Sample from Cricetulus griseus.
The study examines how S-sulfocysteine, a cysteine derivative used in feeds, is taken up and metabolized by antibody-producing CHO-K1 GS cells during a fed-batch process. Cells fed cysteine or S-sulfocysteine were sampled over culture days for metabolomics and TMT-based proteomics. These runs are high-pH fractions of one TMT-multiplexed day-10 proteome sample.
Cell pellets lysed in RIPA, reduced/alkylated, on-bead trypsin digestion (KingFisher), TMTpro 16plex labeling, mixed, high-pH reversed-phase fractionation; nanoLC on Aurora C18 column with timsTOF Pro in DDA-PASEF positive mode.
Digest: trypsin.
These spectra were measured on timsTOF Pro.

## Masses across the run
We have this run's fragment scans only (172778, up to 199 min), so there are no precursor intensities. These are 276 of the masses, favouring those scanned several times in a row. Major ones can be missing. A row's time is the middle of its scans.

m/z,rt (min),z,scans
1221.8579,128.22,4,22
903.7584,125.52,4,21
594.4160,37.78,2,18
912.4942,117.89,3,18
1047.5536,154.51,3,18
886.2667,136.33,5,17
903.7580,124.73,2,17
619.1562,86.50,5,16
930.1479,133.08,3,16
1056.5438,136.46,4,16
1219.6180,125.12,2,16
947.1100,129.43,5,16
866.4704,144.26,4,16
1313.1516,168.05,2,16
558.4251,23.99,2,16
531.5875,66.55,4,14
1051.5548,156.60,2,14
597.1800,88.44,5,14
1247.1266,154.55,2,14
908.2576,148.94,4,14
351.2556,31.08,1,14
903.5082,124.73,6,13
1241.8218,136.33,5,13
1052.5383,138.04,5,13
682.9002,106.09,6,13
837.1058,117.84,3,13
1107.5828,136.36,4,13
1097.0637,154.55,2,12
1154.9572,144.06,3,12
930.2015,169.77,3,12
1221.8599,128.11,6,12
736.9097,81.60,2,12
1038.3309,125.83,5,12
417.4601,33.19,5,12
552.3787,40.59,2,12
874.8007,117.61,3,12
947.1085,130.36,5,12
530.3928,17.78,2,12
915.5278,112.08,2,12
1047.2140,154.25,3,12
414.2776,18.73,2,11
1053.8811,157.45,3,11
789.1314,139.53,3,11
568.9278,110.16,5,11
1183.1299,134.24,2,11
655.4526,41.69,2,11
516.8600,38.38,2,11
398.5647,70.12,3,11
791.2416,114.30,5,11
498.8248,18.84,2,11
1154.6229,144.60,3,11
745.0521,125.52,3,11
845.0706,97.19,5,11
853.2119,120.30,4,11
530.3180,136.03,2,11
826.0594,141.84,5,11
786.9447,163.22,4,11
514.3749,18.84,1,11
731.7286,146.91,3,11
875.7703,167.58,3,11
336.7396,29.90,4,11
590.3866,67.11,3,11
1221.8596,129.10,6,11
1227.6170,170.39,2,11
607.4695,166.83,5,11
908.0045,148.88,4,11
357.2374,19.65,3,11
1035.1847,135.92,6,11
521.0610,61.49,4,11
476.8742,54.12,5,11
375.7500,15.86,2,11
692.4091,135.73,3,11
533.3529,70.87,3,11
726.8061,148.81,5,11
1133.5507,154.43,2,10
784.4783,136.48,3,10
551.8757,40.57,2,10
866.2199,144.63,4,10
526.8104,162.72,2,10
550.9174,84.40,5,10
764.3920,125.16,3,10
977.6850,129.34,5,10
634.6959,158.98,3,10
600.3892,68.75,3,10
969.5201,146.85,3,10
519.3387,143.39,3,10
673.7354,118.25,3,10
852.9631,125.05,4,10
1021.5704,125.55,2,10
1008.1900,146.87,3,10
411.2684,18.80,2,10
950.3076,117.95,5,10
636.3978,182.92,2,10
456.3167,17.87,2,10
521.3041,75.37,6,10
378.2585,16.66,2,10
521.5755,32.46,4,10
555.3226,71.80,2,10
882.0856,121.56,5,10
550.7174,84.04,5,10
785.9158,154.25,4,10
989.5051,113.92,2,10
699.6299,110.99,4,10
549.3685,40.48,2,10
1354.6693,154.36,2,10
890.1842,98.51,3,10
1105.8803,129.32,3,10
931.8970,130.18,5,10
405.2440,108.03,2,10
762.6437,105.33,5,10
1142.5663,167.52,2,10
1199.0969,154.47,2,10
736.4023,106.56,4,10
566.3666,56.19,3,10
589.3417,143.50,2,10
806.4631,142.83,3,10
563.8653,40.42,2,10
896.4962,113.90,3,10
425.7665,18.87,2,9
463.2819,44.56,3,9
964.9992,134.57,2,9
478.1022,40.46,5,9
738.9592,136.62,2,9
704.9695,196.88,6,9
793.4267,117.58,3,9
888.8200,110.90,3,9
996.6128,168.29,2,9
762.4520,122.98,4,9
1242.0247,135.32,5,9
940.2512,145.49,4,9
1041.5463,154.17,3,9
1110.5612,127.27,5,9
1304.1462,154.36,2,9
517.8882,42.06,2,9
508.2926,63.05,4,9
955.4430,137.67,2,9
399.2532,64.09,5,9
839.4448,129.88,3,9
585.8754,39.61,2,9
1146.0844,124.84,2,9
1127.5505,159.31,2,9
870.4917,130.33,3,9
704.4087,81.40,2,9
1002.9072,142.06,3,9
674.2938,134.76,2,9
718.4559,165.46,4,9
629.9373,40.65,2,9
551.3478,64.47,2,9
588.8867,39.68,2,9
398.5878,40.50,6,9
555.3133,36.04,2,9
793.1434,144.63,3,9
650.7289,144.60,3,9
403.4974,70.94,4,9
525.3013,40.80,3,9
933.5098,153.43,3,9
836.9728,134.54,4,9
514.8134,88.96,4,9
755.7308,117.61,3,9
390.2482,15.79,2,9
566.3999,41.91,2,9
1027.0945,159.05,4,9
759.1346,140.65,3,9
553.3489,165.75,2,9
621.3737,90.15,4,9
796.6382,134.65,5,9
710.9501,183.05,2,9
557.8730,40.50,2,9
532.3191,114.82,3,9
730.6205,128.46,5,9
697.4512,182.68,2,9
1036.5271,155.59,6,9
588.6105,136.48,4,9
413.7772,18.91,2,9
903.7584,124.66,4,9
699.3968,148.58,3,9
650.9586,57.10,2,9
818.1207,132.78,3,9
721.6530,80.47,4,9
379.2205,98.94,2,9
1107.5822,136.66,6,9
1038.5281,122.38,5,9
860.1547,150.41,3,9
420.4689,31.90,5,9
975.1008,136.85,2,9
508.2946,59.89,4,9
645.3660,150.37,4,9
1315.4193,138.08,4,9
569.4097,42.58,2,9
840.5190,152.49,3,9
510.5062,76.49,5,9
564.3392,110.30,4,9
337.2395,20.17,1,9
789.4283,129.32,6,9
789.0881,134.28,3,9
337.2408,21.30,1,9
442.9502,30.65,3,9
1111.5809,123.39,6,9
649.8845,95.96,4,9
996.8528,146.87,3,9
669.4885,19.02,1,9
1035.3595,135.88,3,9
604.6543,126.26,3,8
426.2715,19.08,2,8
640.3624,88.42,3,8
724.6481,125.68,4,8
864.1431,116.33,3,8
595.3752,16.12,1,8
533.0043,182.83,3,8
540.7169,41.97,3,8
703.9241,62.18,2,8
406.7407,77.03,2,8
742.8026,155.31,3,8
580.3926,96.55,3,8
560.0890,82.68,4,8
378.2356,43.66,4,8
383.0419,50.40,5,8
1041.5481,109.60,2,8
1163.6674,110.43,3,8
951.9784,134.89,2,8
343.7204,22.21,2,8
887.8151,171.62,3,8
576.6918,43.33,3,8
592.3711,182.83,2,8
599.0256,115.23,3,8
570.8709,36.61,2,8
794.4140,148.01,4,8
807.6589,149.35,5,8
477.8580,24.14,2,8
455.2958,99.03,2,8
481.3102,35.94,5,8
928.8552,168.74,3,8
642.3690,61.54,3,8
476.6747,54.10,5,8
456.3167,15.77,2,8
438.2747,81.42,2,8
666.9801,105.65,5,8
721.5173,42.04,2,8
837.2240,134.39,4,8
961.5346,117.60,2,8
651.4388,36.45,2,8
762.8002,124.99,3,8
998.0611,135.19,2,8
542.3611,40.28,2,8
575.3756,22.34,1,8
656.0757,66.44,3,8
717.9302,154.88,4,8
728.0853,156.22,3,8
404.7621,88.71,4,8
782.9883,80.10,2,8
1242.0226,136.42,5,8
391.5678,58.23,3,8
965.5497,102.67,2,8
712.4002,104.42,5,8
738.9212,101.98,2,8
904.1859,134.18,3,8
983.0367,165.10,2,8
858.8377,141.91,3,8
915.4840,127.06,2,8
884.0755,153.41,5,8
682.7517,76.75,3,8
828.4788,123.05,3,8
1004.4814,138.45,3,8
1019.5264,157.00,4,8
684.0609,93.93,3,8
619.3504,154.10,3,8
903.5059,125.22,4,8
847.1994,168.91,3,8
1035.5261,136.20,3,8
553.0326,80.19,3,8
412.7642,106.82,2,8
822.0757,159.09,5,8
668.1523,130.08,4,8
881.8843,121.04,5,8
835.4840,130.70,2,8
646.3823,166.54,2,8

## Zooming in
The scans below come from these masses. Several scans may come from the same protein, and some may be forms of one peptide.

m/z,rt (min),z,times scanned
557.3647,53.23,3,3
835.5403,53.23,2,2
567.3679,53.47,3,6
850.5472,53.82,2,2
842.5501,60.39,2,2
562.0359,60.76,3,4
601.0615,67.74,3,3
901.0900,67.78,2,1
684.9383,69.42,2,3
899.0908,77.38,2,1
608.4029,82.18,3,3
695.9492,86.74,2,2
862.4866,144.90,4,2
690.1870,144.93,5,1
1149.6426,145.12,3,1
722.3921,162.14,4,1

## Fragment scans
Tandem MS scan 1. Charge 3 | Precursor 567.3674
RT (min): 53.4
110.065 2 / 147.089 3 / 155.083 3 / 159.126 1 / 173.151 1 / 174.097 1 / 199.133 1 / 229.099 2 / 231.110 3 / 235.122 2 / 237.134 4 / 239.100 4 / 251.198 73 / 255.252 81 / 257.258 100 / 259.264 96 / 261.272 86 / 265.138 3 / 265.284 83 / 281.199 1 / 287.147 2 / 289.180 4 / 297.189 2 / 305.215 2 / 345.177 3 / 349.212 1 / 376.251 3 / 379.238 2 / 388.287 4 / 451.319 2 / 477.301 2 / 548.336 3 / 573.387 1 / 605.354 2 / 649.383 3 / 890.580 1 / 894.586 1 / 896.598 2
Interpretation: (+304.21)-ATATPAK(+304.21)K(+304.21)
Probability: 0.90
Source protein: Nucleolin (Ncl, A0A8C2QPD9)
Assignments:
110.065 2 [none] / 147.089 3 [none] / 155.083 3 [none] / 159.126 1 [none] / 173.151 1 [none] / 174.097 1 [none] / 199.133 1 [none] / 229.099 2 [none] / 231.110 3 [none] / 235.122 2 [none] / 237.134 4 [none] / 239.100 4 [none] / 251.198 73 [none] / 255.252 81 [none] / 257.258 100 [none] / 259.264 96 [none] / 261.272 86 [none] / 265.138 3 [none] / 265.284 83 [none] / 281.199 1 [none] / 287.147 2 [none] / 289.180 4 [none] / 297.189 2 [none] / 305.215 2 [intact tag] / 345.177 3 [none] / 349.212 1 [none] / 376.251 3 [b1] / 379.238 2 [none] / 388.287 4 [none] / 451.319 2 [y1] / 477.301 2 [b2] / 548.336 3 [b3] / 573.387 1 [none] / 605.354 2 [none] / 649.383 3 [b4] / 890.580 1 [none] / 894.586 1 [none] / 896.598 2 [none]

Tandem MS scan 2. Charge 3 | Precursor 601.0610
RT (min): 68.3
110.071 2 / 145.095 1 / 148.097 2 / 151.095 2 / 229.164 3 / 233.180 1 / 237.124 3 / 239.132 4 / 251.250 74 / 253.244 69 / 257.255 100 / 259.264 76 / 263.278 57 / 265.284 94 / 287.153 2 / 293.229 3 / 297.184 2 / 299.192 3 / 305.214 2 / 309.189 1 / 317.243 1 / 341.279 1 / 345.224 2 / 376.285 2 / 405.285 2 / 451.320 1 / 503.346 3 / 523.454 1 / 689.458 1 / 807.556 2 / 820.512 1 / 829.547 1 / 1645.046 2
Interpretation: (+304.21)-VVVSQTK(+304.21)K(+304.21)
Probability: 0.90
Source protein: Nucleolin (Ncl, A0A8C2QPD9)
Assignments:
110.071 2 [none] / 145.095 1 [none] / 148.097 2 [none] / 151.095 2 [none] / 229.164 3 [none] / 233.180 1 [none] / 237.124 3 [none] / 239.132 4 [none] / 251.250 74 [none] / 253.244 69 [none] / 257.255 100 [none] / 259.264 76 [none] / 263.278 57 [none] / 265.284 94 [none] / 287.153 2 [none] / 293.229 3 [none] / 297.184 2 [none] / 299.192 3 [none] / 305.214 2 [intact tag] / 309.189 1 [none] / 317.243 1 [none] / 341.279 1 [none] / 345.224 2 [none] / 376.285 2 [a1] / 405.285 2 [none] / 451.320 1 [y1] / 503.346 3 [b2] / 523.454 1 [none] / 689.458 1 [b4] / 807.556 2 [none] / 820.512 1 [none] / 829.547 1 [none] / 1645.046 2 [none]

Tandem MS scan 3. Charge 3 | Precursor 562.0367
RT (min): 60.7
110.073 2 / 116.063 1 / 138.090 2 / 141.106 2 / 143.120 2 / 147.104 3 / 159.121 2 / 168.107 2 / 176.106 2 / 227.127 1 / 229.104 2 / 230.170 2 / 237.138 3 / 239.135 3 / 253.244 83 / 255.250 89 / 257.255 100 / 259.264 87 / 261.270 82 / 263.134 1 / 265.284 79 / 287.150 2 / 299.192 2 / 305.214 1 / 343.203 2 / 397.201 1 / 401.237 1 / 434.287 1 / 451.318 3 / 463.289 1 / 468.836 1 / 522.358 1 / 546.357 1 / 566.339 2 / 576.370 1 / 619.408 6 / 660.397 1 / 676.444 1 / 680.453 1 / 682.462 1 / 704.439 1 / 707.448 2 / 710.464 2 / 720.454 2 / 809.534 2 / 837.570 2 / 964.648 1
Interpretation: (+304.21)-K(+304.21)GAVTPAK(+304.21)
Probability: 0.90
Source protein: Nucleolin (Ncl, A0A8C2QPD9)
Assignments:
110.073 2 [none] / 116.063 1 [none] / 138.090 2 [none] / 141.106 2 [none] / 143.120 2 [none] / 147.104 3 [none] / 159.121 2 [none] / 168.107 2 [none] / 176.106 2 [none] / 227.127 1 [none] / 229.104 2 [none] / 230.170 2 [none] / 237.138 3 [none] / 239.135 3 [none] / 253.244 83 [none] / 255.250 89 [none] / 257.255 100 [none] / 259.264 87 [none] / 261.270 82 [none] / 263.134 1 [none] / 265.284 79 [none] / 287.150 2 [none] / 299.192 2 [none] / 305.214 1 [intact tag] / 343.203 2 [none] / 397.201 1 [none] / 401.237 1 [none] / 434.287 1 [y1-NH3] / 451.318 3 [y1] / 463.289 1 [none] / 468.836 1 [none] / 522.358 1 [y2] / 546.357 1 [none] / 566.339 2 [none] / 576.370 1 [none] / 619.408 6 [y3] / 660.397 1 [none] / 676.444 1 [none] / 680.453 1 [none] / 682.462 1 [none] / 704.439 1 [none] / 707.448 2 [none] / 710.464 2 [none] / 720.454 2 [y4] / 809.534 2 [none] / 837.570 2 [a3] / 964.648 1 [b4]

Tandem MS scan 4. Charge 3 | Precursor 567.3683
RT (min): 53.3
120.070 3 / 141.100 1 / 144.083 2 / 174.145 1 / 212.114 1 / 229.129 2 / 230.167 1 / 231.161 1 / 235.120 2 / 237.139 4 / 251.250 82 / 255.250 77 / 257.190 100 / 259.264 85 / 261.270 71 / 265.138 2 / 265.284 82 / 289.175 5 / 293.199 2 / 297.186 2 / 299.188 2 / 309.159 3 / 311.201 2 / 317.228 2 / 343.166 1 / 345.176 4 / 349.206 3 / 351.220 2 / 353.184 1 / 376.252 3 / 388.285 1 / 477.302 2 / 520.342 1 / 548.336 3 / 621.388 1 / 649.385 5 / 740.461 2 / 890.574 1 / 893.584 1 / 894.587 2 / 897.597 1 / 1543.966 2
Same precursor as scan 1 and at about the same time. Recurring here: scan 1's b1, b2, b3 and b4.
Interpretation: (+304.21)-ATATPAK(+304.21)K(+304.21)
Probability: 0.90
Source protein: Nucleolin (Ncl, A0A8C2QPD9)
Assignments:
120.070 3 [none] / 141.100 1 [none] / 144.083 2 [none] / 174.145 1 [none] / 212.114 1 [none] / 229.129 2 [none] / 230.167 1 [none] / 231.161 1 [none] / 235.120 2 [none] / 237.139 4 [none] / 251.250 82 [none] / 255.250 77 [none] / 257.190 100 [none] / 259.264 85 [none] / 261.270 71 [none] / 265.138 2 [none] / 265.284 82 [none] / 289.175 5 [none] / 293.199 2 [none] / 297.186 2 [none] / 299.188 2 [none] / 309.159 3 [none] / 311.201 2 [none] / 317.228 2 [none] / 343.166 1 [none] / 345.176 4 [none] / 349.206 3 [none] / 351.220 2 [none] / 353.184 1 [none] / 376.252 3 [b1] / 388.285 1 [none] / 477.302 2 [b2] / 520.342 1 [a3] / 548.336 3 [b3] / 621.388 1 [a4] / 649.385 5 [b4] / 740.461 2 [none] / 890.574 1 [none] / 893.584 1 [none] / 894.587 2 [none] / 897.597 1 [none] / 1543.966 2 [none]

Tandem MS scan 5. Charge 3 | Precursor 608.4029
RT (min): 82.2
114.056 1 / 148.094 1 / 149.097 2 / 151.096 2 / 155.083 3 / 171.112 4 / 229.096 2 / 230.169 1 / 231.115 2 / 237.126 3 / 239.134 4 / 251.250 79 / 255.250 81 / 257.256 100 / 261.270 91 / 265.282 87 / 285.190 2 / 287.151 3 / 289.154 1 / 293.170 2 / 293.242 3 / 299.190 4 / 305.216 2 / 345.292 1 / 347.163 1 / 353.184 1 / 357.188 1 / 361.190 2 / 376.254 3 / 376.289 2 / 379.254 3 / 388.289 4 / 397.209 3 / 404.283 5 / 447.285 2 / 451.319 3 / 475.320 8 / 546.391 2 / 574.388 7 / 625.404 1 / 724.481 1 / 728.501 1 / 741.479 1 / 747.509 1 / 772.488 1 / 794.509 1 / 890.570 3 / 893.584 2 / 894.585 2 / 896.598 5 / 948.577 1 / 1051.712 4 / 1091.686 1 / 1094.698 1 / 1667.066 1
Interpretation: (+304.21)-VAVPTPAK(+304.21)K(+304.21)
Probability: 0.90
Source protein: Nucleolin (Ncl, A0A8C2QPD9)
Assignments:
114.056 1 [none] / 148.094 1 [none] / 149.097 2 [none] / 151.096 2 [none] / 155.083 3 [none] / 171.112 4 [none] / 229.096 2 [none] / 230.169 1 [none] / 231.115 2 [none] / 237.126 3 [none] / 239.134 4 [none] / 251.250 79 [none] / 255.250 81 [none] / 257.256 100 [none] / 261.270 91 [none] / 265.282 87 [none] / 285.190 2 [none] / 287.151 3 [none] / 289.154 1 [none] / 293.170 2 [none] / 293.242 3 [none] / 299.190 4 [none] / 305.216 2 [intact tag] / 345.292 1 [none] / 347.163 1 [none] / 353.184 1 [none] / 357.188 1 [none] / 361.190 2 [none] / 376.254 3 [none] / 376.289 2 [a1] / 379.254 3 [none] / 388.289 4 [none] / 397.209 3 [none] / 404.283 5 [b1] / 447.285 2 [none] / 451.319 3 [y1] / 475.320 8 [b2] / 546.391 2 [a3] / 574.388 7 [b3] / 625.404 1 [y6 2+] / 724.481 1 [none] / 728.501 1 [none] / 741.479 1 [none] / 747.509 1 [none] / 772.488 1 [b5] / 794.509 1 [none] / 890.570 3 [none] / 893.584 2 [none] / 894.585 2 [none] / 896.598 5 [none] / 948.577 1 [none] / 1051.712 4 [y4] / 1091.686 1 [none] / 1094.698 1 [none] / 1667.066 1 [none]

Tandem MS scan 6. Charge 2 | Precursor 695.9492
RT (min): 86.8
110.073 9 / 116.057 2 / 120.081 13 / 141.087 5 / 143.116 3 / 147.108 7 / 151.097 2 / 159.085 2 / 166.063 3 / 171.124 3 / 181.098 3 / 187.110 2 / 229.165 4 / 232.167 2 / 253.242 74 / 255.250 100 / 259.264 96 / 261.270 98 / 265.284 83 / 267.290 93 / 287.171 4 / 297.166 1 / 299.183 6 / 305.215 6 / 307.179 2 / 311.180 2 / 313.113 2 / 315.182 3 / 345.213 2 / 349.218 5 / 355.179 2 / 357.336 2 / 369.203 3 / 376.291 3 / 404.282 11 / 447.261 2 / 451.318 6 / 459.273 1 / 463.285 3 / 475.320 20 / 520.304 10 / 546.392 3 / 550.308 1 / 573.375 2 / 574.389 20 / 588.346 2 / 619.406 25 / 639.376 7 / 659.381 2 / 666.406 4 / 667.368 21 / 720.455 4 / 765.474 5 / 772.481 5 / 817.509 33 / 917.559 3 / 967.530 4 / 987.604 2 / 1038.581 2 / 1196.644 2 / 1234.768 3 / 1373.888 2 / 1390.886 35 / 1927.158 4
Compared with scan 5, the neutral mass is about 432.30 Da lighter. Recurring here: scan 5's b1, b2, b3, b5 and y1. Moved by the same mass: scan 5's y4 to 619.406 (y3 here).
Interpretation: (+304.21)-VAVPTPAK(+304.21)
Probability: 0.90
Source protein: Nucleolin (Ncl, A0A8C2QPD9)
Assignments:
110.073 9 [none] / 116.057 2 [none] / 120.081 13 [none] / 141.087 5 [none] / 143.116 3 [none] / 147.108 7 [none] / 151.097 2 [none] / 159.085 2 [none] / 166.063 3 [none] / 171.124 3 [none] / 181.098 3 [none] / 187.110 2 [none] / 229.165 4 [none] / 232.167 2 [none] / 253.242 74 [none] / 255.250 100 [none] / 259.264 96 [none] / 261.270 98 [none] / 265.284 83 [none] / 267.290 93 [none] / 287.171 4 [none] / 297.166 1 [none] / 299.183 6 [none] / 305.215 6 [intact tag] / 307.179 2 [none] / 311.180 2 [none] / 313.113 2 [none] / 315.182 3 [none] / 345.213 2 [none] / 349.218 5 [none] / 355.179 2 [none] / 357.336 2 [none] / 369.203 3 [none] / 376.291 3 [a1] / 404.282 11 [b1] / 447.261 2 [none] / 451.318 6 [y1] / 459.273 1 [none] / 463.285 3 [none] / 475.320 20 [b2] / 520.304 10 [none] / 546.392 3 [a3] / 550.308 1 [none] / 573.375 2 [none] / 574.389 20 [b3] / 588.346 2 [none] / 619.406 25 [y3] / 639.376 7 [none] / 659.381 2 [none] / 666.406 4 [none] / 667.368 21 [none] / 720.455 4 [y4] / 765.474 5 [none] / 772.481 5 [b5] / 817.509 33 [y5] / 917.559 3 [none] / 967.530 4 [none] / 987.604 2 [y7] / 1038.581 2 [none] / 1196.644 2 [none] / 1234.768 3 [none] / 1373.888 2 [none] / 1390.886 35 [precursor] / 1927.158 4 [none]

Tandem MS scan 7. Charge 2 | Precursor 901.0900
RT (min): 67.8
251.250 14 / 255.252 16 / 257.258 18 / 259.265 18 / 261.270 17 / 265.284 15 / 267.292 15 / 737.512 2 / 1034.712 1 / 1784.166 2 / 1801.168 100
Interpretation: (+304.21)-K(+304.21)VVVSQTK(+304.21)
Probability: 0.90
Source protein: Nucleolin (Ncl, A0A8C2QPD9)
Assignments:
251.250 14 [none] / 255.252 16 [none] / 257.258 18 [none] / 259.265 18 [none] / 261.270 17 [none] / 265.284 15 [none] / 267.292 15 [none] / 737.512 2 [b1] / 1034.712 1 [b4] / 1784.166 2 [none] / 1801.168 100 [precursor]

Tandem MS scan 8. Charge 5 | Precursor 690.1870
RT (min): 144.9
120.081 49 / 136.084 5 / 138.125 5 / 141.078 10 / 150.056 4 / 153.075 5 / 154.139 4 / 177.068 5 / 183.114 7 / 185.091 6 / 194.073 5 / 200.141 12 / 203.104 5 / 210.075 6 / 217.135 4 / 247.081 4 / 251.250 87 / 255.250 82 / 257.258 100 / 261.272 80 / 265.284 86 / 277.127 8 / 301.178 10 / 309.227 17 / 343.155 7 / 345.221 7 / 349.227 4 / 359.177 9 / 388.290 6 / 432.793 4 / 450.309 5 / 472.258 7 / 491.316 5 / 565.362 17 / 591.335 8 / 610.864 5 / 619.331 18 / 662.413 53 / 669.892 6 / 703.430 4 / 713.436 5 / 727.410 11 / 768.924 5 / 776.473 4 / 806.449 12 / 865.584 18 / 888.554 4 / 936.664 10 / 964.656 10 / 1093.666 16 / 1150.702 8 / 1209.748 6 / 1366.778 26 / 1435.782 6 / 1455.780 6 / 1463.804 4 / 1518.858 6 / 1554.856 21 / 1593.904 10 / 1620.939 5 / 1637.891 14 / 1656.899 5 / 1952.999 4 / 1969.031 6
Interpretation: (+304.21)-QK(+304.21)VEGSESTTPFNLFIGNLNPNK(+304.21)
Probability: 0.90
Source protein: Nucleolin (Ncl, A0A8C2QPD9)
Assignments:
120.081 49 [imm. F] / 136.084 5 [none] / 138.125 5 [none] / 141.078 10 [none] / 150.056 4 [none] / 153.075 5 [none] / 154.139 4 [none] / 177.068 5 [none] / 183.114 7 [none] / 185.091 6 [none] / 194.073 5 [none] / 200.141 12 [none] / 203.104 5 [none] / 210.075 6 [none] / 217.135 4 [none] / 247.081 4 [none] / 251.250 87 [none] / 255.250 82 [none] / 257.258 100 [none] / 261.272 80 [none] / 265.284 86 [none] / 277.127 8 [none] / 301.178 10 [none] / 309.227 17 [none] / 343.155 7 [none] / 345.221 7 [none] / 349.227 4 [none] / 359.177 9 [none] / 388.290 6 [none] / 432.793 4 [none] / 450.309 5 [none] / 472.258 7 [internal PFNL] / 491.316 5 [none] / 565.362 17 [y2] / 591.335 8 [none] / 610.864 5 [b6-NH3 2+] / 619.331 18 [none] / 662.413 53 [y3] / 669.892 6 [none] / 703.430 4 [none] / 713.436 5 [none] / 727.410 11 [b8 2+] / 768.924 5 [b9-H2O 2+] / 776.473 4 [none] / 806.449 12 [none] / 865.584 18 [b2] / 888.554 4 [none] / 936.664 10 [none] / 964.656 10 [none] / 1093.666 16 [none] / 1150.702 8 [b5] / 1209.748 6 [none] / 1366.778 26 [b7] / 1435.782 6 [b8-H2O] / 1455.780 6 [none] / 1463.804 4 [none] / 1518.858 6 [none] / 1554.856 21 [b9] / 1593.904 10 [none] / 1620.939 5 [none] / 1637.891 14 [b10-H2O] / 1656.899 5 [none] / 1952.999 4 [none] / 1969.031 6 [none]

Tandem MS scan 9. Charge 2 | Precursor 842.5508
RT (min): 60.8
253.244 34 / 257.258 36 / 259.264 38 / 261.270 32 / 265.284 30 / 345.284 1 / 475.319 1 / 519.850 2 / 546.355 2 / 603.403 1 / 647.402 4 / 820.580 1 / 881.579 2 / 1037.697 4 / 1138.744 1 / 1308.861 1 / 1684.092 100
Interpretation: (+304.21)-AVATPGK(+304.21)K(+304.21)
Probability: 0.85
Source protein: Nucleolin (Ncl, A0A8C2QPD9)
Assignments:
253.244 34 [none] / 257.258 36 [none] / 259.264 38 [none] / 261.270 32 [none] / 265.284 30 [none] / 345.284 1 [none] / 475.319 1 [b2] / 519.850 2 [none] / 546.355 2 [b3] / 603.403 1 [none] / 647.402 4 [b4] / 820.580 1 [none] / 881.579 2 [none] / 1037.697 4 [y4] / 1138.744 1 [y5] / 1308.861 1 [y7] / 1684.092 100 [precursor]

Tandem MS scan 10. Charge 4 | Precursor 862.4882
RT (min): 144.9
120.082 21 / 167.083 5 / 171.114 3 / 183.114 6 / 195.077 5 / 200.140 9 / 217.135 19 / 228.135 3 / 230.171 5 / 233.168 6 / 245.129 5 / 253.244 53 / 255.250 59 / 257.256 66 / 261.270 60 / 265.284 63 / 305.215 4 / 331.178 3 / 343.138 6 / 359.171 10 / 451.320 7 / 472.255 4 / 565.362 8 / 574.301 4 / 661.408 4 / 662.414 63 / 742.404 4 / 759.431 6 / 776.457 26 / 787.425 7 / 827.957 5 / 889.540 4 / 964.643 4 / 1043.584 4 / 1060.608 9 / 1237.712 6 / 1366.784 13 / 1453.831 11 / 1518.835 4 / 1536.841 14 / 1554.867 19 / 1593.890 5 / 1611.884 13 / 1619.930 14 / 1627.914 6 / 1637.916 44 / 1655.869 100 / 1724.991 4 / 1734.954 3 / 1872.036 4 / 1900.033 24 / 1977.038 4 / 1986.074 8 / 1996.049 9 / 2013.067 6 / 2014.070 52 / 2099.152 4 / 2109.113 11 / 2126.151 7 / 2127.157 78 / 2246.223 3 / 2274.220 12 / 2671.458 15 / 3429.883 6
Same neutral mass as scan 8, at another charge and at about the same time. Recurring here: scan 8's b7, b9, y2 and y3.
Interpretation: (+304.21)-QK(+304.21)VEGSESTTPFNLFIGNLNPNK(+304.21)
Probability: 0.99
Source protein: Nucleolin (Ncl, A0A8C2QPD9)
Assignments:
120.082 21 [imm. F] / 167.083 5 [none] / 171.114 3 [internal IG] / 183.114 6 [none] / 195.077 5 [none] / 200.140 9 [internal NL-CO] / 217.135 19 [internal PF-CO] / 228.135 3 [internal NL] / 230.171 5 [none] / 233.168 6 [none] / 245.129 5 [internal PF] / 253.244 53 [none] / 255.250 59 [none] / 257.256 66 [none] / 261.270 60 [none] / 265.284 63 [none] / 305.215 4 [intact tag] / 331.178 3 [none] / 343.138 6 [none] / 359.171 10 [internal PFN] / 451.320 7 [y1] / 472.255 4 [internal PFNL] / 565.362 8 [y2] / 574.301 4 [none] / 661.408 4 [none] / 662.414 63 [y3] / 742.404 4 [none] / 759.431 6 [y4-NH3] / 776.457 26 [y4] / 787.425 7 [none] / 827.957 5 [none] / 889.540 4 [y5] / 964.643 4 [b3] / 1043.584 4 [y7-NH3] / 1060.608 9 [y7] / 1237.712 6 [none] / 1366.784 13 [b7] / 1453.831 11 [none] / 1518.835 4 [none] / 1536.841 14 [b9-H2O] / 1554.867 19 [b9] / 1593.890 5 [none] / 1611.884 13 [none] / 1619.930 14 [none] / 1627.914 6 [none] / 1637.916 44 [none] / 1655.869 100 [none] / 1724.991 4 [none] / 1734.954 3 [b11-H2O] / 1872.036 4 [a12] / 1900.033 24 [b12] / 1977.038 4 [none] / 1986.074 8 [a13] / 1996.049 9 [b13-H2O] / 2013.067 6 [none] / 2014.070 52 [b13] / 2099.152 4 [a14] / 2109.113 11 [none] / 2126.151 7 [none] / 2127.157 78 [b14] / 2246.223 3 [a15] / 2274.220 12 [b15] / 2671.458 15 [b19] / 3429.883 6 [none]

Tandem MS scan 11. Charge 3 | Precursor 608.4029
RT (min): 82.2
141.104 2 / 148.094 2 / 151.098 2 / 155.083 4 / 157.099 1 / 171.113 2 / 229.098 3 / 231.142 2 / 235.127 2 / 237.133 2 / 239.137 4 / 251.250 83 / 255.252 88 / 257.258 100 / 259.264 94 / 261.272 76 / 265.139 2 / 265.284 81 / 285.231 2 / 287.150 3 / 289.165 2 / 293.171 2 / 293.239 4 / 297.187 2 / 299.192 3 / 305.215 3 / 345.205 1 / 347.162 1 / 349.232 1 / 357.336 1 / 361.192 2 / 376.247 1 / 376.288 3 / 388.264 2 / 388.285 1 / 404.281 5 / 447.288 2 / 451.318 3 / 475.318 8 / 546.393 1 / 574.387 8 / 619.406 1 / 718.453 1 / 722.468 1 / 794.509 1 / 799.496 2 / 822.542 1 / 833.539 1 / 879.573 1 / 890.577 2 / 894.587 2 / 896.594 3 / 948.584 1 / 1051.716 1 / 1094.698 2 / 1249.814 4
Same precursor as scan 5 and at about the same time. Shared peaks include scan 5's b1, b2, b3, y1 and y4.
Interpretation: (+304.21)-VAVPTPAK(+304.21)K(+304.21)
Probability: 0.90
Source protein: Nucleolin (Ncl, A0A8C2QPD9)
Assignments:
141.104 2 [none] / 148.094 2 [none] / 151.098 2 [none] / 155.083 4 [none] / 157.099 1 [none] / 171.113 2 [none] / 229.098 3 [none] / 231.142 2 [none] / 235.127 2 [none] / 237.133 2 [none] / 239.137 4 [none] / 251.250 83 [none] / 255.252 88 [none] / 257.258 100 [none] / 259.264 94 [none] / 261.272 76 [none] / 265.139 2 [none] / 265.284 81 [none] / 285.231 2 [none] / 287.150 3 [none] / 289.165 2 [none] / 293.171 2 [none] / 293.239 4 [none] / 297.187 2 [none] / 299.192 3 [none] / 305.215 3 [intact tag] / 345.205 1 [none] / 347.162 1 [none] / 349.232 1 [none] / 357.336 1 [none] / 361.192 2 [none] / 376.247 1 [none] / 376.288 3 [a1] / 388.264 2 [none] / 388.285 1 [none] / 404.281 5 [b1] / 447.288 2 [none] / 451.318 3 [y1] / 475.318 8 [b2] / 546.393 1 [a3] / 574.387 8 [b3] / 619.406 1 [none] / 718.453 1 [none] / 722.468 1 [none] / 794.509 1 [none] / 799.496 2 [none] / 822.542 1 [none] / 833.539 1 [none] / 879.573 1 [none] / 890.577 2 [none] / 894.587 2 [none] / 896.594 3 [none] / 948.584 1 [none] / 1051.716 1 [y4] / 1094.698 2 [none] / 1249.814 4 [y6]

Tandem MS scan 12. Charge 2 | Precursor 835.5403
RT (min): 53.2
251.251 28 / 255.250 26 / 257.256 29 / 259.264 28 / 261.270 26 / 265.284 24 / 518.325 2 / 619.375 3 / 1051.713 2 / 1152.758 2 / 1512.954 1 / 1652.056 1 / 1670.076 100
Interpretation: (+304.21)-AAATPAK(+304.21)K(+304.21)
Probability: 0.90
Source protein: Nucleolin (Ncl, A0A8C2QPD9)
Assignments:
251.251 28 [none] / 255.250 26 [none] / 257.256 29 [none] / 259.264 28 [none] / 261.270 26 [none] / 265.284 24 [none] / 518.325 2 [b3] / 619.375 3 [b4] / 1051.713 2 [y4] / 1152.758 2 [y5] / 1512.954 1 [none] / 1652.056 1 [none] / 1670.076 100 [precursor]

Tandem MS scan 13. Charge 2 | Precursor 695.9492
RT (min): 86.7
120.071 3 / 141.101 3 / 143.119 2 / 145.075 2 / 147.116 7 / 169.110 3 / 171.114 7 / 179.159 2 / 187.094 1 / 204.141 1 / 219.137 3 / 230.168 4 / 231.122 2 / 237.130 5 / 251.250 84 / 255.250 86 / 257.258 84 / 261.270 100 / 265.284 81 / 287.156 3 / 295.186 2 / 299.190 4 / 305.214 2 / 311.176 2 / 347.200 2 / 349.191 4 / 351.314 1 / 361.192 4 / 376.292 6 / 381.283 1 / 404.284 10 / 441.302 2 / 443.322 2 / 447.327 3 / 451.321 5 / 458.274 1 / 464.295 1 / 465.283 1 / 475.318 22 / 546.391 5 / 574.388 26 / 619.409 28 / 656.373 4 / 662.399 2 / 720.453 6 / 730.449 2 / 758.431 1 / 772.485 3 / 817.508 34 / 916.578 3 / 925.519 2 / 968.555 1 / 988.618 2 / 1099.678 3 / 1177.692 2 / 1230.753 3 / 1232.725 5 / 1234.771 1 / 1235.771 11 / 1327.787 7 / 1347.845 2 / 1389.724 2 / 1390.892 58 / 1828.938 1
The same precursor as scan 6 and at about the same time. Recurring here: that scan's b1, b2, b3, b5, y1, y3, y4 and y5.
Interpretation: (+304.21)-VAVPTPAK(+304.21)
Probability: 0.99
Source protein: Nucleolin (Ncl, A0A8C2QPD9)
Assignments:
120.071 3 [none] / 141.101 3 [none] / 143.119 2 [none] / 145.075 2 [none] / 147.116 7 [none] / 169.110 3 [none] / 171.114 7 [none] / 179.159 2 [none] / 187.094 1 [none] / 204.141 1 [none] / 219.137 3 [none] / 230.168 4 [none] / 231.122 2 [none] / 237.130 5 [none] / 251.250 84 [none] / 255.250 86 [none] / 257.258 84 [none] / 261.270 100 [none] / 265.284 81 [none] / 287.156 3 [none] / 295.186 2 [none] / 299.190 4 [none] / 305.214 2 [intact tag] / 311.176 2 [none] / 347.200 2 [none] / 349.191 4 [none] / 351.314 1 [none] / 361.192 4 [none] / 376.292 6 [a1] / 381.283 1 [none] / 404.284 10 [b1] / 441.302 2 [none] / 443.322 2 [none] / 447.327 3 [a2] / 451.321 5 [y1] / 458.274 1 [none] / 464.295 1 [none] / 465.283 1 [none] / 475.318 22 [b2] / 546.391 5 [a3] / 574.388 26 [b3] / 619.409 28 [y3] / 656.373 4 [none] / 662.399 2 [none] / 720.453 6 [y4] / 730.449 2 [none] / 758.431 1 [none] / 772.485 3 [b5] / 817.508 34 [y5] / 916.578 3 [y6] / 925.519 2 [none] / 968.555 1 [none] / 988.618 2 [none] / 1099.678 3 [none] / 1177.692 2 [none] / 1230.753 3 [none] / 1232.725 5 [none] / 1234.771 1 [none] / 1235.771 11 [none] / 1327.787 7 [none] / 1347.845 2 [none] / 1389.724 2 [none] / 1390.892 58 [precursor] / 1828.938 1 [none]

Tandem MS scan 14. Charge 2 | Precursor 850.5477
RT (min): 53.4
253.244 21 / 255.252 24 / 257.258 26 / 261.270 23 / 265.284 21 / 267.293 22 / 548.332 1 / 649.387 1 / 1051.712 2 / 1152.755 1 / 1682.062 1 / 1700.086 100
Interpretation: (+304.21)-ATATPAK(+304.21)K(+304.21)
Probability: 0.90
Source protein: Nucleolin (Ncl, A0A8C2QPD9)
Assignments:
253.244 21 [none] / 255.252 24 [none] / 257.258 26 [none] / 261.270 23 [none] / 265.284 21 [none] / 267.293 22 [none] / 548.332 1 [b3] / 649.387 1 [b4] / 1051.712 2 [y4] / 1152.755 1 [y5] / 1682.062 1 [none] / 1700.086 100 [precursor]

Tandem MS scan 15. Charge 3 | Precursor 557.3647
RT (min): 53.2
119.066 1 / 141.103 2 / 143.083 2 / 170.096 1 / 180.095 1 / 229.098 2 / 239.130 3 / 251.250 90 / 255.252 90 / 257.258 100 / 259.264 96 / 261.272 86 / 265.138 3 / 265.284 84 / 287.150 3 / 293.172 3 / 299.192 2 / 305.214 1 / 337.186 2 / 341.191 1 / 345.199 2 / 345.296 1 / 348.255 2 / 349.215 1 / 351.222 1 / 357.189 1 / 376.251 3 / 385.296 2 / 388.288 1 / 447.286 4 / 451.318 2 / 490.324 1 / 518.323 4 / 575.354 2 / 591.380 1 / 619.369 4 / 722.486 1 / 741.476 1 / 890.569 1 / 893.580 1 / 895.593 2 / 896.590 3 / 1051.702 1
Same neutral mass as scan 12, at another charge and at about the same time. Recurring here: scan 12's b3, b4 and y4.
Interpretation: (+304.21)-AAATPAK(+304.21)K(+304.21)
Probability: 0.90
Source protein: Nucleolin (Ncl, A0A8C2QPD9)
Assignments:
119.066 1 [none] / 141.103 2 [none] / 143.083 2 [none] / 170.096 1 [none] / 180.095 1 [none] / 229.098 2 [none] / 239.130 3 [none] / 251.250 90 [none] / 255.252 90 [none] / 257.258 100 [none] / 259.264 96 [none] / 261.272 86 [none] / 265.138 3 [none] / 265.284 84 [none] / 287.150 3 [none] / 293.172 3 [none] / 299.192 2 [none] / 305.214 1 [intact tag] / 337.186 2 [none] / 341.191 1 [none] / 345.199 2 [none] / 345.296 1 [none] / 348.255 2 [a1] / 349.215 1 [none] / 351.222 1 [none] / 357.189 1 [none] / 376.251 3 [b1] / 385.296 2 [none] / 388.288 1 [none] / 447.286 4 [b2] / 451.318 2 [y1] / 490.324 1 [a3] / 518.323 4 [b3] / 575.354 2 [none] / 591.380 1 [none] / 619.369 4 [b4] / 722.486 1 [none] / 741.476 1 [none] / 890.569 1 [none] / 893.580 1 [none] / 895.593 2 [none] / 896.590 3 [none] / 1051.702 1 [y4]

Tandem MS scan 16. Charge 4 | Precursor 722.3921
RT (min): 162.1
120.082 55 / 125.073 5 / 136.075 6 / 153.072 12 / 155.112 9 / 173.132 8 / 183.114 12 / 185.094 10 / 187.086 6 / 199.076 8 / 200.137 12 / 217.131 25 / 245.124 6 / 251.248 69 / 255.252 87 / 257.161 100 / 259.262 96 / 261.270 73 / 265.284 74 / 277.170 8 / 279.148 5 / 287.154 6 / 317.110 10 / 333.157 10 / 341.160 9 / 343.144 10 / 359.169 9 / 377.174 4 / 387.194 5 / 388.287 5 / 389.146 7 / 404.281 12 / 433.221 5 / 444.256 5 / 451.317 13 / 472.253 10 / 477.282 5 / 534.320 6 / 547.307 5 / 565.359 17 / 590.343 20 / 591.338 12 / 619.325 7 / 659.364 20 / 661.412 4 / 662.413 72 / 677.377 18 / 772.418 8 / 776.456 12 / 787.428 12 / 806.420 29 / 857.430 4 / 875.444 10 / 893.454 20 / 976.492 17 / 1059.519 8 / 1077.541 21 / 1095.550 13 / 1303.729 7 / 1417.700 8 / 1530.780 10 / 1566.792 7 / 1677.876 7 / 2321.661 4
Relative to scan 8, this peptide measures about 560.36 Da lighter. Recurring here: that scan's y2 and y3. Shifted by that mass: scan 8's b5 to 590.343 (b3 here), b7 to 806.420 (b5 here).
Interpretation: (+304.21)-VEGSESTTPFNLFIGNLNPNK(+304.21)
Probability: 0.99
Source protein: Nucleolin (Ncl, A0A8C2QPD9)
Assignments:
120.082 55 [imm. F] / 125.073 5 [none] / 136.075 6 [none] / 153.072 12 [none] / 155.112 9 [none] / 173.132 8 [none] / 183.114 12 [none] / 185.094 10 [none] / 187.086 6 [none] / 199.076 8 [none] / 200.137 12 [none] / 217.131 25 [none] / 245.124 6 [none] / 251.248 69 [none] / 255.252 87 [none] / 257.161 100 [none] / 259.262 96 [none] / 261.270 73 [none] / 265.284 74 [none] / 277.170 8 [none] / 279.148 5 [none] / 287.154 6 [none] / 317.110 10 [none] / 333.157 10 [none] / 341.160 9 [none] / 343.144 10 [none] / 359.169 9 [internal PFN] / 377.174 4 [none] / 387.194 5 [none] / 388.287 5 [none] / 389.146 7 [none] / 404.281 12 [b1] / 433.221 5 [none] / 444.256 5 [none] / 451.317 13 [y1] / 472.253 10 [internal PFNL] / 477.282 5 [none] / 534.320 6 [none] / 547.307 5 [none] / 565.359 17 [y2] / 590.343 20 [b3] / 591.338 12 [none] / 619.325 7 [internal PFNLF] / 659.364 20 [b4-H2O] / 661.412 4 [none] / 662.413 72 [y3] / 677.377 18 [b4] / 772.418 8 [none] / 776.456 12 [y4] / 787.428 12 [none] / 806.420 29 [b5] / 857.430 4 [none] / 875.444 10 [b6-H2O] / 893.454 20 [b6] / 976.492 17 [b7-H2O] / 1059.519 8 [none] / 1077.541 21 [b8-H2O] / 1095.550 13 [b8] / 1303.729 7 [y9-NH3] / 1417.700 8 [none] / 1530.780 10 [none] / 1566.792 7 [b12] / 1677.876 7 [none] / 2321.661 4 [none]

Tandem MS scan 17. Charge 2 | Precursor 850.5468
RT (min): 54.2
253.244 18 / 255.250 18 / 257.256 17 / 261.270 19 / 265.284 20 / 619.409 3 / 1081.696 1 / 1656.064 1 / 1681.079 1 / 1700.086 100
Interpretation: (+304.21)-K(+304.21)ATATPAK(+304.21)
Probability: 0.60
Source protein: Nucleolin (Ncl, A0A8C2QPD9), if the peptide is right
Assignments:
253.244 18 [none] / 255.250 18 [none] / 257.256 17 [none] / 261.270 19 [none] / 265.284 20 [none] / 619.409 3 [y3] / 1081.696 1 [b5] / 1656.064 1 [none] / 1681.079 1 [none] / 1700.086 100 [precursor]

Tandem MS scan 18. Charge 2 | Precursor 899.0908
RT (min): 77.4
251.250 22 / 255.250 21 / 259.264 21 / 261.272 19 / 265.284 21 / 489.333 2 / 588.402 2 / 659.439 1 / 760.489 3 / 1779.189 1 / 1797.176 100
Interpretation: (+304.21)-ALVATPGK(+304.21)K(+304.21)
Probability: 0.90
Source protein: Nucleolin (Ncl, A0A8C2QPD9)
Assignments:
251.250 22 [none] / 255.250 21 [none] / 259.264 21 [none] / 261.272 19 [none] / 265.284 21 [none] / 489.333 2 [b2] / 588.402 2 [b3] / 659.439 1 [b4] / 760.489 3 [b5] / 1779.189 1 [none] / 1797.176 100 [precursor]

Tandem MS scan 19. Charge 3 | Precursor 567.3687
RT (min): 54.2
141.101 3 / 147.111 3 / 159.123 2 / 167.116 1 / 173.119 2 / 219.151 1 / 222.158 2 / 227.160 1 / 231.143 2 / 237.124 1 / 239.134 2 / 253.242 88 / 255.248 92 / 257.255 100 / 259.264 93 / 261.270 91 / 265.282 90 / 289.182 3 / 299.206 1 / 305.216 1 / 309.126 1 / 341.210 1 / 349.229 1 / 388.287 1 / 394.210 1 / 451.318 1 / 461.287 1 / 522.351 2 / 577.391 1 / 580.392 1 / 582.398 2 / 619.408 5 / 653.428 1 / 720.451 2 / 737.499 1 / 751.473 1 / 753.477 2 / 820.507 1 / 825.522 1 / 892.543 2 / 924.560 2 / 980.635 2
Interpretation: (+304.21)-K(+304.21)ATATPAK(+304.21)
Probability: 0.90
Source protein: Nucleolin (Ncl, A0A8C2QPD9)
Assignments:
141.101 3 [none] / 147.111 3 [none] / 159.123 2 [none] / 167.116 1 [none] / 173.119 2 [none] / 219.151 1 [none] / 222.158 2 [none] / 227.160 1 [none] / 231.143 2 [none] / 237.124 1 [none] / 239.134 2 [none] / 253.242 88 [none] / 255.248 92 [none] / 257.255 100 [none] / 259.264 93 [none] / 261.270 91 [none] / 265.282 90 [none] / 289.182 3 [none] / 299.206 1 [none] / 305.216 1 [intact tag] / 309.126 1 [none] / 341.210 1 [none] / 349.229 1 [none] / 388.287 1 [none] / 394.210 1 [none] / 451.318 1 [y1] / 461.287 1 [none] / 522.351 2 [y2] / 577.391 1 [none] / 580.392 1 [none] / 582.398 2 [none] / 619.408 5 [y3] / 653.428 1 [none] / 720.451 2 [y4] / 737.499 1 [none] / 751.473 1 [none] / 753.477 2 [none] / 820.507 1 [none] / 825.522 1 [none] / 892.543 2 [y6] / 924.560 2 [none] / 980.635 2 [b4]

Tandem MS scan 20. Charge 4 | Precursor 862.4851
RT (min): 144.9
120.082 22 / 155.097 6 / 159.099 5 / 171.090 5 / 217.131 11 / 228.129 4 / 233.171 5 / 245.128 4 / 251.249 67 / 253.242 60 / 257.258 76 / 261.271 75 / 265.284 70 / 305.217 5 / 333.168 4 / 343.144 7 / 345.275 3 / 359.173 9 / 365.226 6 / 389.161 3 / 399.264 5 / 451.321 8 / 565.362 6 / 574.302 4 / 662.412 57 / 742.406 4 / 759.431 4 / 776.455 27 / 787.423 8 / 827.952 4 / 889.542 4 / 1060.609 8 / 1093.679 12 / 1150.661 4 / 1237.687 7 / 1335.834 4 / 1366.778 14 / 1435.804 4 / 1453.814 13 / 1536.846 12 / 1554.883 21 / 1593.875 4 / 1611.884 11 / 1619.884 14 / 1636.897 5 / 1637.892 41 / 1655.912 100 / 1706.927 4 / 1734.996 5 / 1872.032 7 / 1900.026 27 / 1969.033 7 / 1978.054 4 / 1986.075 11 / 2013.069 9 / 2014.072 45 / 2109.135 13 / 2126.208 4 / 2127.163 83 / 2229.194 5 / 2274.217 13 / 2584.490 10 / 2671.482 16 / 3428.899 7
Same precursor as scan 10 and at about the same time. Shared peaks include that scan's b15, b19, y1, y2, y3, y4, y5 and y7.
Interpretation: (+304.21)-QK(+304.21)VEGSESTTPFNLFIGNLNPNK(+304.21)
Probability: 0.99
Source protein: Nucleolin (Ncl, A0A8C2QPD9)
Assignments:
120.082 22 [imm. F] / 155.097 6 [none] / 159.099 5 [none] / 171.090 5 [none] / 217.131 11 [none] / 228.129 4 [none] / 233.171 5 [none] / 245.128 4 [internal PF] / 251.249 67 [none] / 253.242 60 [none] / 257.258 76 [none] / 261.271 75 [none] / 265.284 70 [none] / 305.217 5 [intact tag] / 333.168 4 [none] / 343.144 7 [none] / 345.275 3 [none] / 359.173 9 [internal PFN] / 365.226 6 [none] / 389.161 3 [none] / 399.264 5 [none] / 451.321 8 [y1] / 565.362 6 [y2] / 574.302 4 [none] / 662.412 57 [y3] / 742.406 4 [none] / 759.431 4 [y4-NH3] / 776.455 27 [y4] / 787.423 8 [none] / 827.952 4 [none] / 889.542 4 [y5] / 1060.609 8 [y7] / 1093.679 12 [b4] / 1150.661 4 [none] / 1237.687 7 [none] / 1335.834 4 [none] / 1366.778 14 [b7] / 1435.804 4 [b8-H2O] / 1453.814 13 [b8] / 1536.846 12 [b9-H2O] / 1554.883 21 [b9] / 1593.875 4 [none] / 1611.884 11 [none] / 1619.884 14 [none] / 1636.897 5 [none] / 1637.892 41 [b10-H2O] / 1655.912 100 [b10] / 1706.927 4 [none] / 1734.996 5 [none] / 1872.032 7 [a12] / 1900.026 27 [b12] / 1969.033 7 [none] / 1978.054 4 [none] / 1986.075 11 [a13] / 2013.069 9 [none] / 2014.072 45 [b13] / 2109.135 13 [b14-H2O] / 2126.208 4 [none] / 2127.163 83 [b14] / 2229.194 5 [none] / 2274.217 13 [b15] / 2584.490 10 [none] / 2671.482 16 [b19] / 3428.899 7 [none]

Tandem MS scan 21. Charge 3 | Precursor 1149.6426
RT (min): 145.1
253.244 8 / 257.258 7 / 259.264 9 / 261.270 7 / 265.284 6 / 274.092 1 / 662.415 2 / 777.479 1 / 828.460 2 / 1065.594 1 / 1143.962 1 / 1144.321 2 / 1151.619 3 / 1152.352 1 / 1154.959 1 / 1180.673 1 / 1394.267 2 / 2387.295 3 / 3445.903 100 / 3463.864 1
Interpretation: (+304.21)-QK(+304.21)VEGSESTTPFNLFIGNLNPNK(+304.21)
Probability: 0.60
Source protein: Nucleolin (Ncl, A0A8C2QPD9), if the peptide is right
Assignments:
253.244 8 [none] / 257.258 7 [none] / 259.264 9 [none] / 261.270 7 [none] / 265.284 6 [none] / 274.092 1 [none] / 662.415 2 [y3] / 777.479 1 [none] / 828.460 2 [b10 2+] / 1065.594 1 [none] / 1143.962 1 [precursor-NH3 3+] / 1144.321 2 [none] / 1151.619 3 [none] / 1152.352 1 [none] / 1154.959 1 [none] / 1180.673 1 [none] / 1394.267 2 [none] / 2387.295 3 [b16] / 3445.903 100 [none] / 3463.864 1 [none]

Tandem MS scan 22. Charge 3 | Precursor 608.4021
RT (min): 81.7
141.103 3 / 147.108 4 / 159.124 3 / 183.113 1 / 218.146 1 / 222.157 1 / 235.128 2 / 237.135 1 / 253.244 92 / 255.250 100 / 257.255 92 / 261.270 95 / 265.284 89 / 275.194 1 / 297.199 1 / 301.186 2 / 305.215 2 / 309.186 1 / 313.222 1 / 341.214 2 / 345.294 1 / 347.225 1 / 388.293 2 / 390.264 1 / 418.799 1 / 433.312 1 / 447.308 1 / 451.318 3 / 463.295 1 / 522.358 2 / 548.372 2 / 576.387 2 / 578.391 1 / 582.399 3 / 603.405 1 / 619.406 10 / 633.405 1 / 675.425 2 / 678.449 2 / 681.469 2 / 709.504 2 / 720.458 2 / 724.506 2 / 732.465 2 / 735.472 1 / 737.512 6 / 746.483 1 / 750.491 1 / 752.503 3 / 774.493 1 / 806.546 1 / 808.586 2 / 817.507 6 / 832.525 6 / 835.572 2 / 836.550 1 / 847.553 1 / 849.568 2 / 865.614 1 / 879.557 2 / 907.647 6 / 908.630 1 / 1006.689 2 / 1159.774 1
Relative to scan 6, this peptide measures about 432.30 Da heavier. Recurring here: that scan's y1, y3, y4 and y5. Shifted by that mass: scan 6's b3 to 1006.689 (b4 here).
Interpretation: (+304.21)-K(+304.21)VAVPTPAK(+304.21)
Probability: 0.90
Source protein: Nucleolin (Ncl, A0A8C2QPD9)
Assignments:
141.103 3 [none] / 147.108 4 [none] / 159.124 3 [none] / 183.113 1 [none] / 218.146 1 [none] / 222.157 1 [none] / 235.128 2 [none] / 237.135 1 [none] / 253.244 92 [none] / 255.250 100 [none] / 257.255 92 [none] / 261.270 95 [none] / 265.284 89 [none] / 275.194 1 [none] / 297.199 1 [none] / 301.186 2 [none] / 305.215 2 [intact tag] / 309.186 1 [none] / 313.222 1 [none] / 341.214 2 [none] / 345.294 1 [none] / 347.225 1 [none] / 388.293 2 [none] / 390.264 1 [none] / 418.799 1 [b2 2+] / 433.312 1 [none] / 447.308 1 [none] / 451.318 3 [y1] / 463.295 1 [none] / 522.358 2 [y2] / 548.372 2 [none] / 576.387 2 [none] / 578.391 1 [none] / 582.399 3 [none] / 603.405 1 [none] / 619.406 10 [y3] / 633.405 1 [none] / 675.425 2 [none] / 678.449 2 [none] / 681.469 2 [none] / 709.504 2 [none] / 720.458 2 [y4] / 724.506 2 [none] / 732.465 2 [none] / 735.472 1 [none] / 737.512 6 [b1] / 746.483 1 [none] / 750.491 1 [none] / 752.503 3 [none] / 774.493 1 [none] / 806.546 1 [none] / 808.586 2 [a2] / 817.507 6 [y5] / 832.525 6 [none] / 835.572 2 [none] / 836.550 1 [none] / 847.553 1 [none] / 849.568 2 [none] / 865.614 1 [none] / 879.557 2 [none] / 907.647 6 [none] / 908.630 1 [none] / 1006.689 2 [b4] / 1159.774 1 [none]

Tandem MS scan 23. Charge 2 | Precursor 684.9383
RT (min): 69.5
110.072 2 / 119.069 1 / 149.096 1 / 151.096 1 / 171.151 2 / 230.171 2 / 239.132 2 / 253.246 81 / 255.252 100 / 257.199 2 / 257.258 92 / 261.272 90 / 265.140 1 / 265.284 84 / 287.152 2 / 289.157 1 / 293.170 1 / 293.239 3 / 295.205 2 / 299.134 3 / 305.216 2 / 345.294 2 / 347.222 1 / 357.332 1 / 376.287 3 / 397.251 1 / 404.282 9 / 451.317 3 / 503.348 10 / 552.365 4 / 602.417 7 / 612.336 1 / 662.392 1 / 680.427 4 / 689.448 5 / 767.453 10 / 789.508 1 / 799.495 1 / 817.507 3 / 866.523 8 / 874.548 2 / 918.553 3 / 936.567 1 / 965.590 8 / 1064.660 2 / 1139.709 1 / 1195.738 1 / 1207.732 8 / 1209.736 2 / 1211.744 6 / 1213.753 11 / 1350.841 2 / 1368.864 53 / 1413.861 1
Against scan 2, the neutral mass is about 432.30 Da lighter. Recurring here: that scan's b2, b4 and y1.
Interpretation: (+304.21)-VVVSQTK(+304.21)
Probability: 0.90
Source protein: Nucleolin (Ncl, A0A8C2QPD9)
Assignments:
110.072 2 [none] / 119.069 1 [none] / 149.096 1 [none] / 151.096 1 [none] / 171.151 2 [none] / 230.171 2 [none] / 239.132 2 [none] / 253.246 81 [none] / 255.252 100 [none] / 257.199 2 [none] / 257.258 92 [none] / 261.272 90 [none] / 265.140 1 [none] / 265.284 84 [none] / 287.152 2 [none] / 289.157 1 [none] / 293.170 1 [none] / 293.239 3 [none] / 295.205 2 [none] / 299.134 3 [none] / 305.216 2 [none] / 345.294 2 [none] / 347.222 1 [none] / 357.332 1 [none] / 376.287 3 [a1] / 397.251 1 [none] / 404.282 9 [b1] / 451.317 3 [y1] / 503.348 10 [b2] / 552.365 4 [y2] / 602.417 7 [b3] / 612.336 1 [none] / 662.392 1 [none] / 680.427 4 [y3] / 689.448 5 [b4] / 767.453 10 [y4] / 789.508 1 [a5] / 799.495 1 [b5-H2O] / 817.507 3 [b5] / 866.523 8 [y5] / 874.548 2 [none] / 918.553 3 [b6] / 936.567 1 [none] / 965.590 8 [y6] / 1064.660 2 [none] / 1139.709 1 [none] / 1195.738 1 [none] / 1207.732 8 [none] / 1209.736 2 [none] / 1211.744 6 [none] / 1213.753 11 [none] / 1350.841 2 [none] / 1368.864 53 [precursor] / 1413.861 1 [none]

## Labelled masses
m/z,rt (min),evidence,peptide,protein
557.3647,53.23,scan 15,(+304.21)-AAATPAK(+304.21)K(+304.21),Ncl
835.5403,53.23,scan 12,(+304.21)-AAATPAK(+304.21)K(+304.21),Ncl
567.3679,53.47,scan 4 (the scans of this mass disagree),(+304.21)-ATATPAK(+304.21)K(+304.21),Ncl
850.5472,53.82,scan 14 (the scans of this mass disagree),(+304.21)-ATATPAK(+304.21)K(+304.21),Ncl
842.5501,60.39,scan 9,(+304.21)-AVATPGK(+304.21)K(+304.21),Ncl
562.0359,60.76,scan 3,(+304.21)-K(+304.21)GAVTPAK(+304.21),Ncl
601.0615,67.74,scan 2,(+304.21)-VVVSQTK(+304.21)K(+304.21),Ncl
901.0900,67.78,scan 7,(+304.21)-K(+304.21)VVVSQTK(+304.21),Ncl
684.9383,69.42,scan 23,(+304.21)-VVVSQTK(+304.21),Ncl
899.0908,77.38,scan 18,(+304.21)-ALVATPGK(+304.21)K(+304.21),Ncl
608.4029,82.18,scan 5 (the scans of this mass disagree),(+304.21)-VAVPTPAK(+304.21)K(+304.21),Ncl
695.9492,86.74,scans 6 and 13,(+304.21)-VAVPTPAK(+304.21),Ncl
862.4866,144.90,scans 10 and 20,(+304.21)-QK(+304.21)VEGSESTTPFNLFIGNLNPNK(+304.21),Ncl
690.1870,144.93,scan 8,(+304.21)-QK(+304.21)VEGSESTTPFNLFIGNLNPNK(+304.21),Ncl
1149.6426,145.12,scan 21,(+304.21)-QK(+304.21)VEGSESTTPFNLFIGNLNPNK(+304.21) (uncertain),"Ncl, if the peptide is right"
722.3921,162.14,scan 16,(+304.21)-VEGSESTTPFNLFIGNLNPNK(+304.21),Ncl

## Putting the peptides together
- Scans 1, 2, 3, 4, 5, 6, 7, 8, 9, 10, 11, 12, 13, 14, 15, 16, 18, 19, 20, 22 and 23: 14 peptides of Nucleolin (Ncl, A0A8C2QPD9). These scans cover residues 55-80, 89-96, 103-110, 117-132 and 298-320 of its 715 residues. Scans 17 and 21 may belong here too.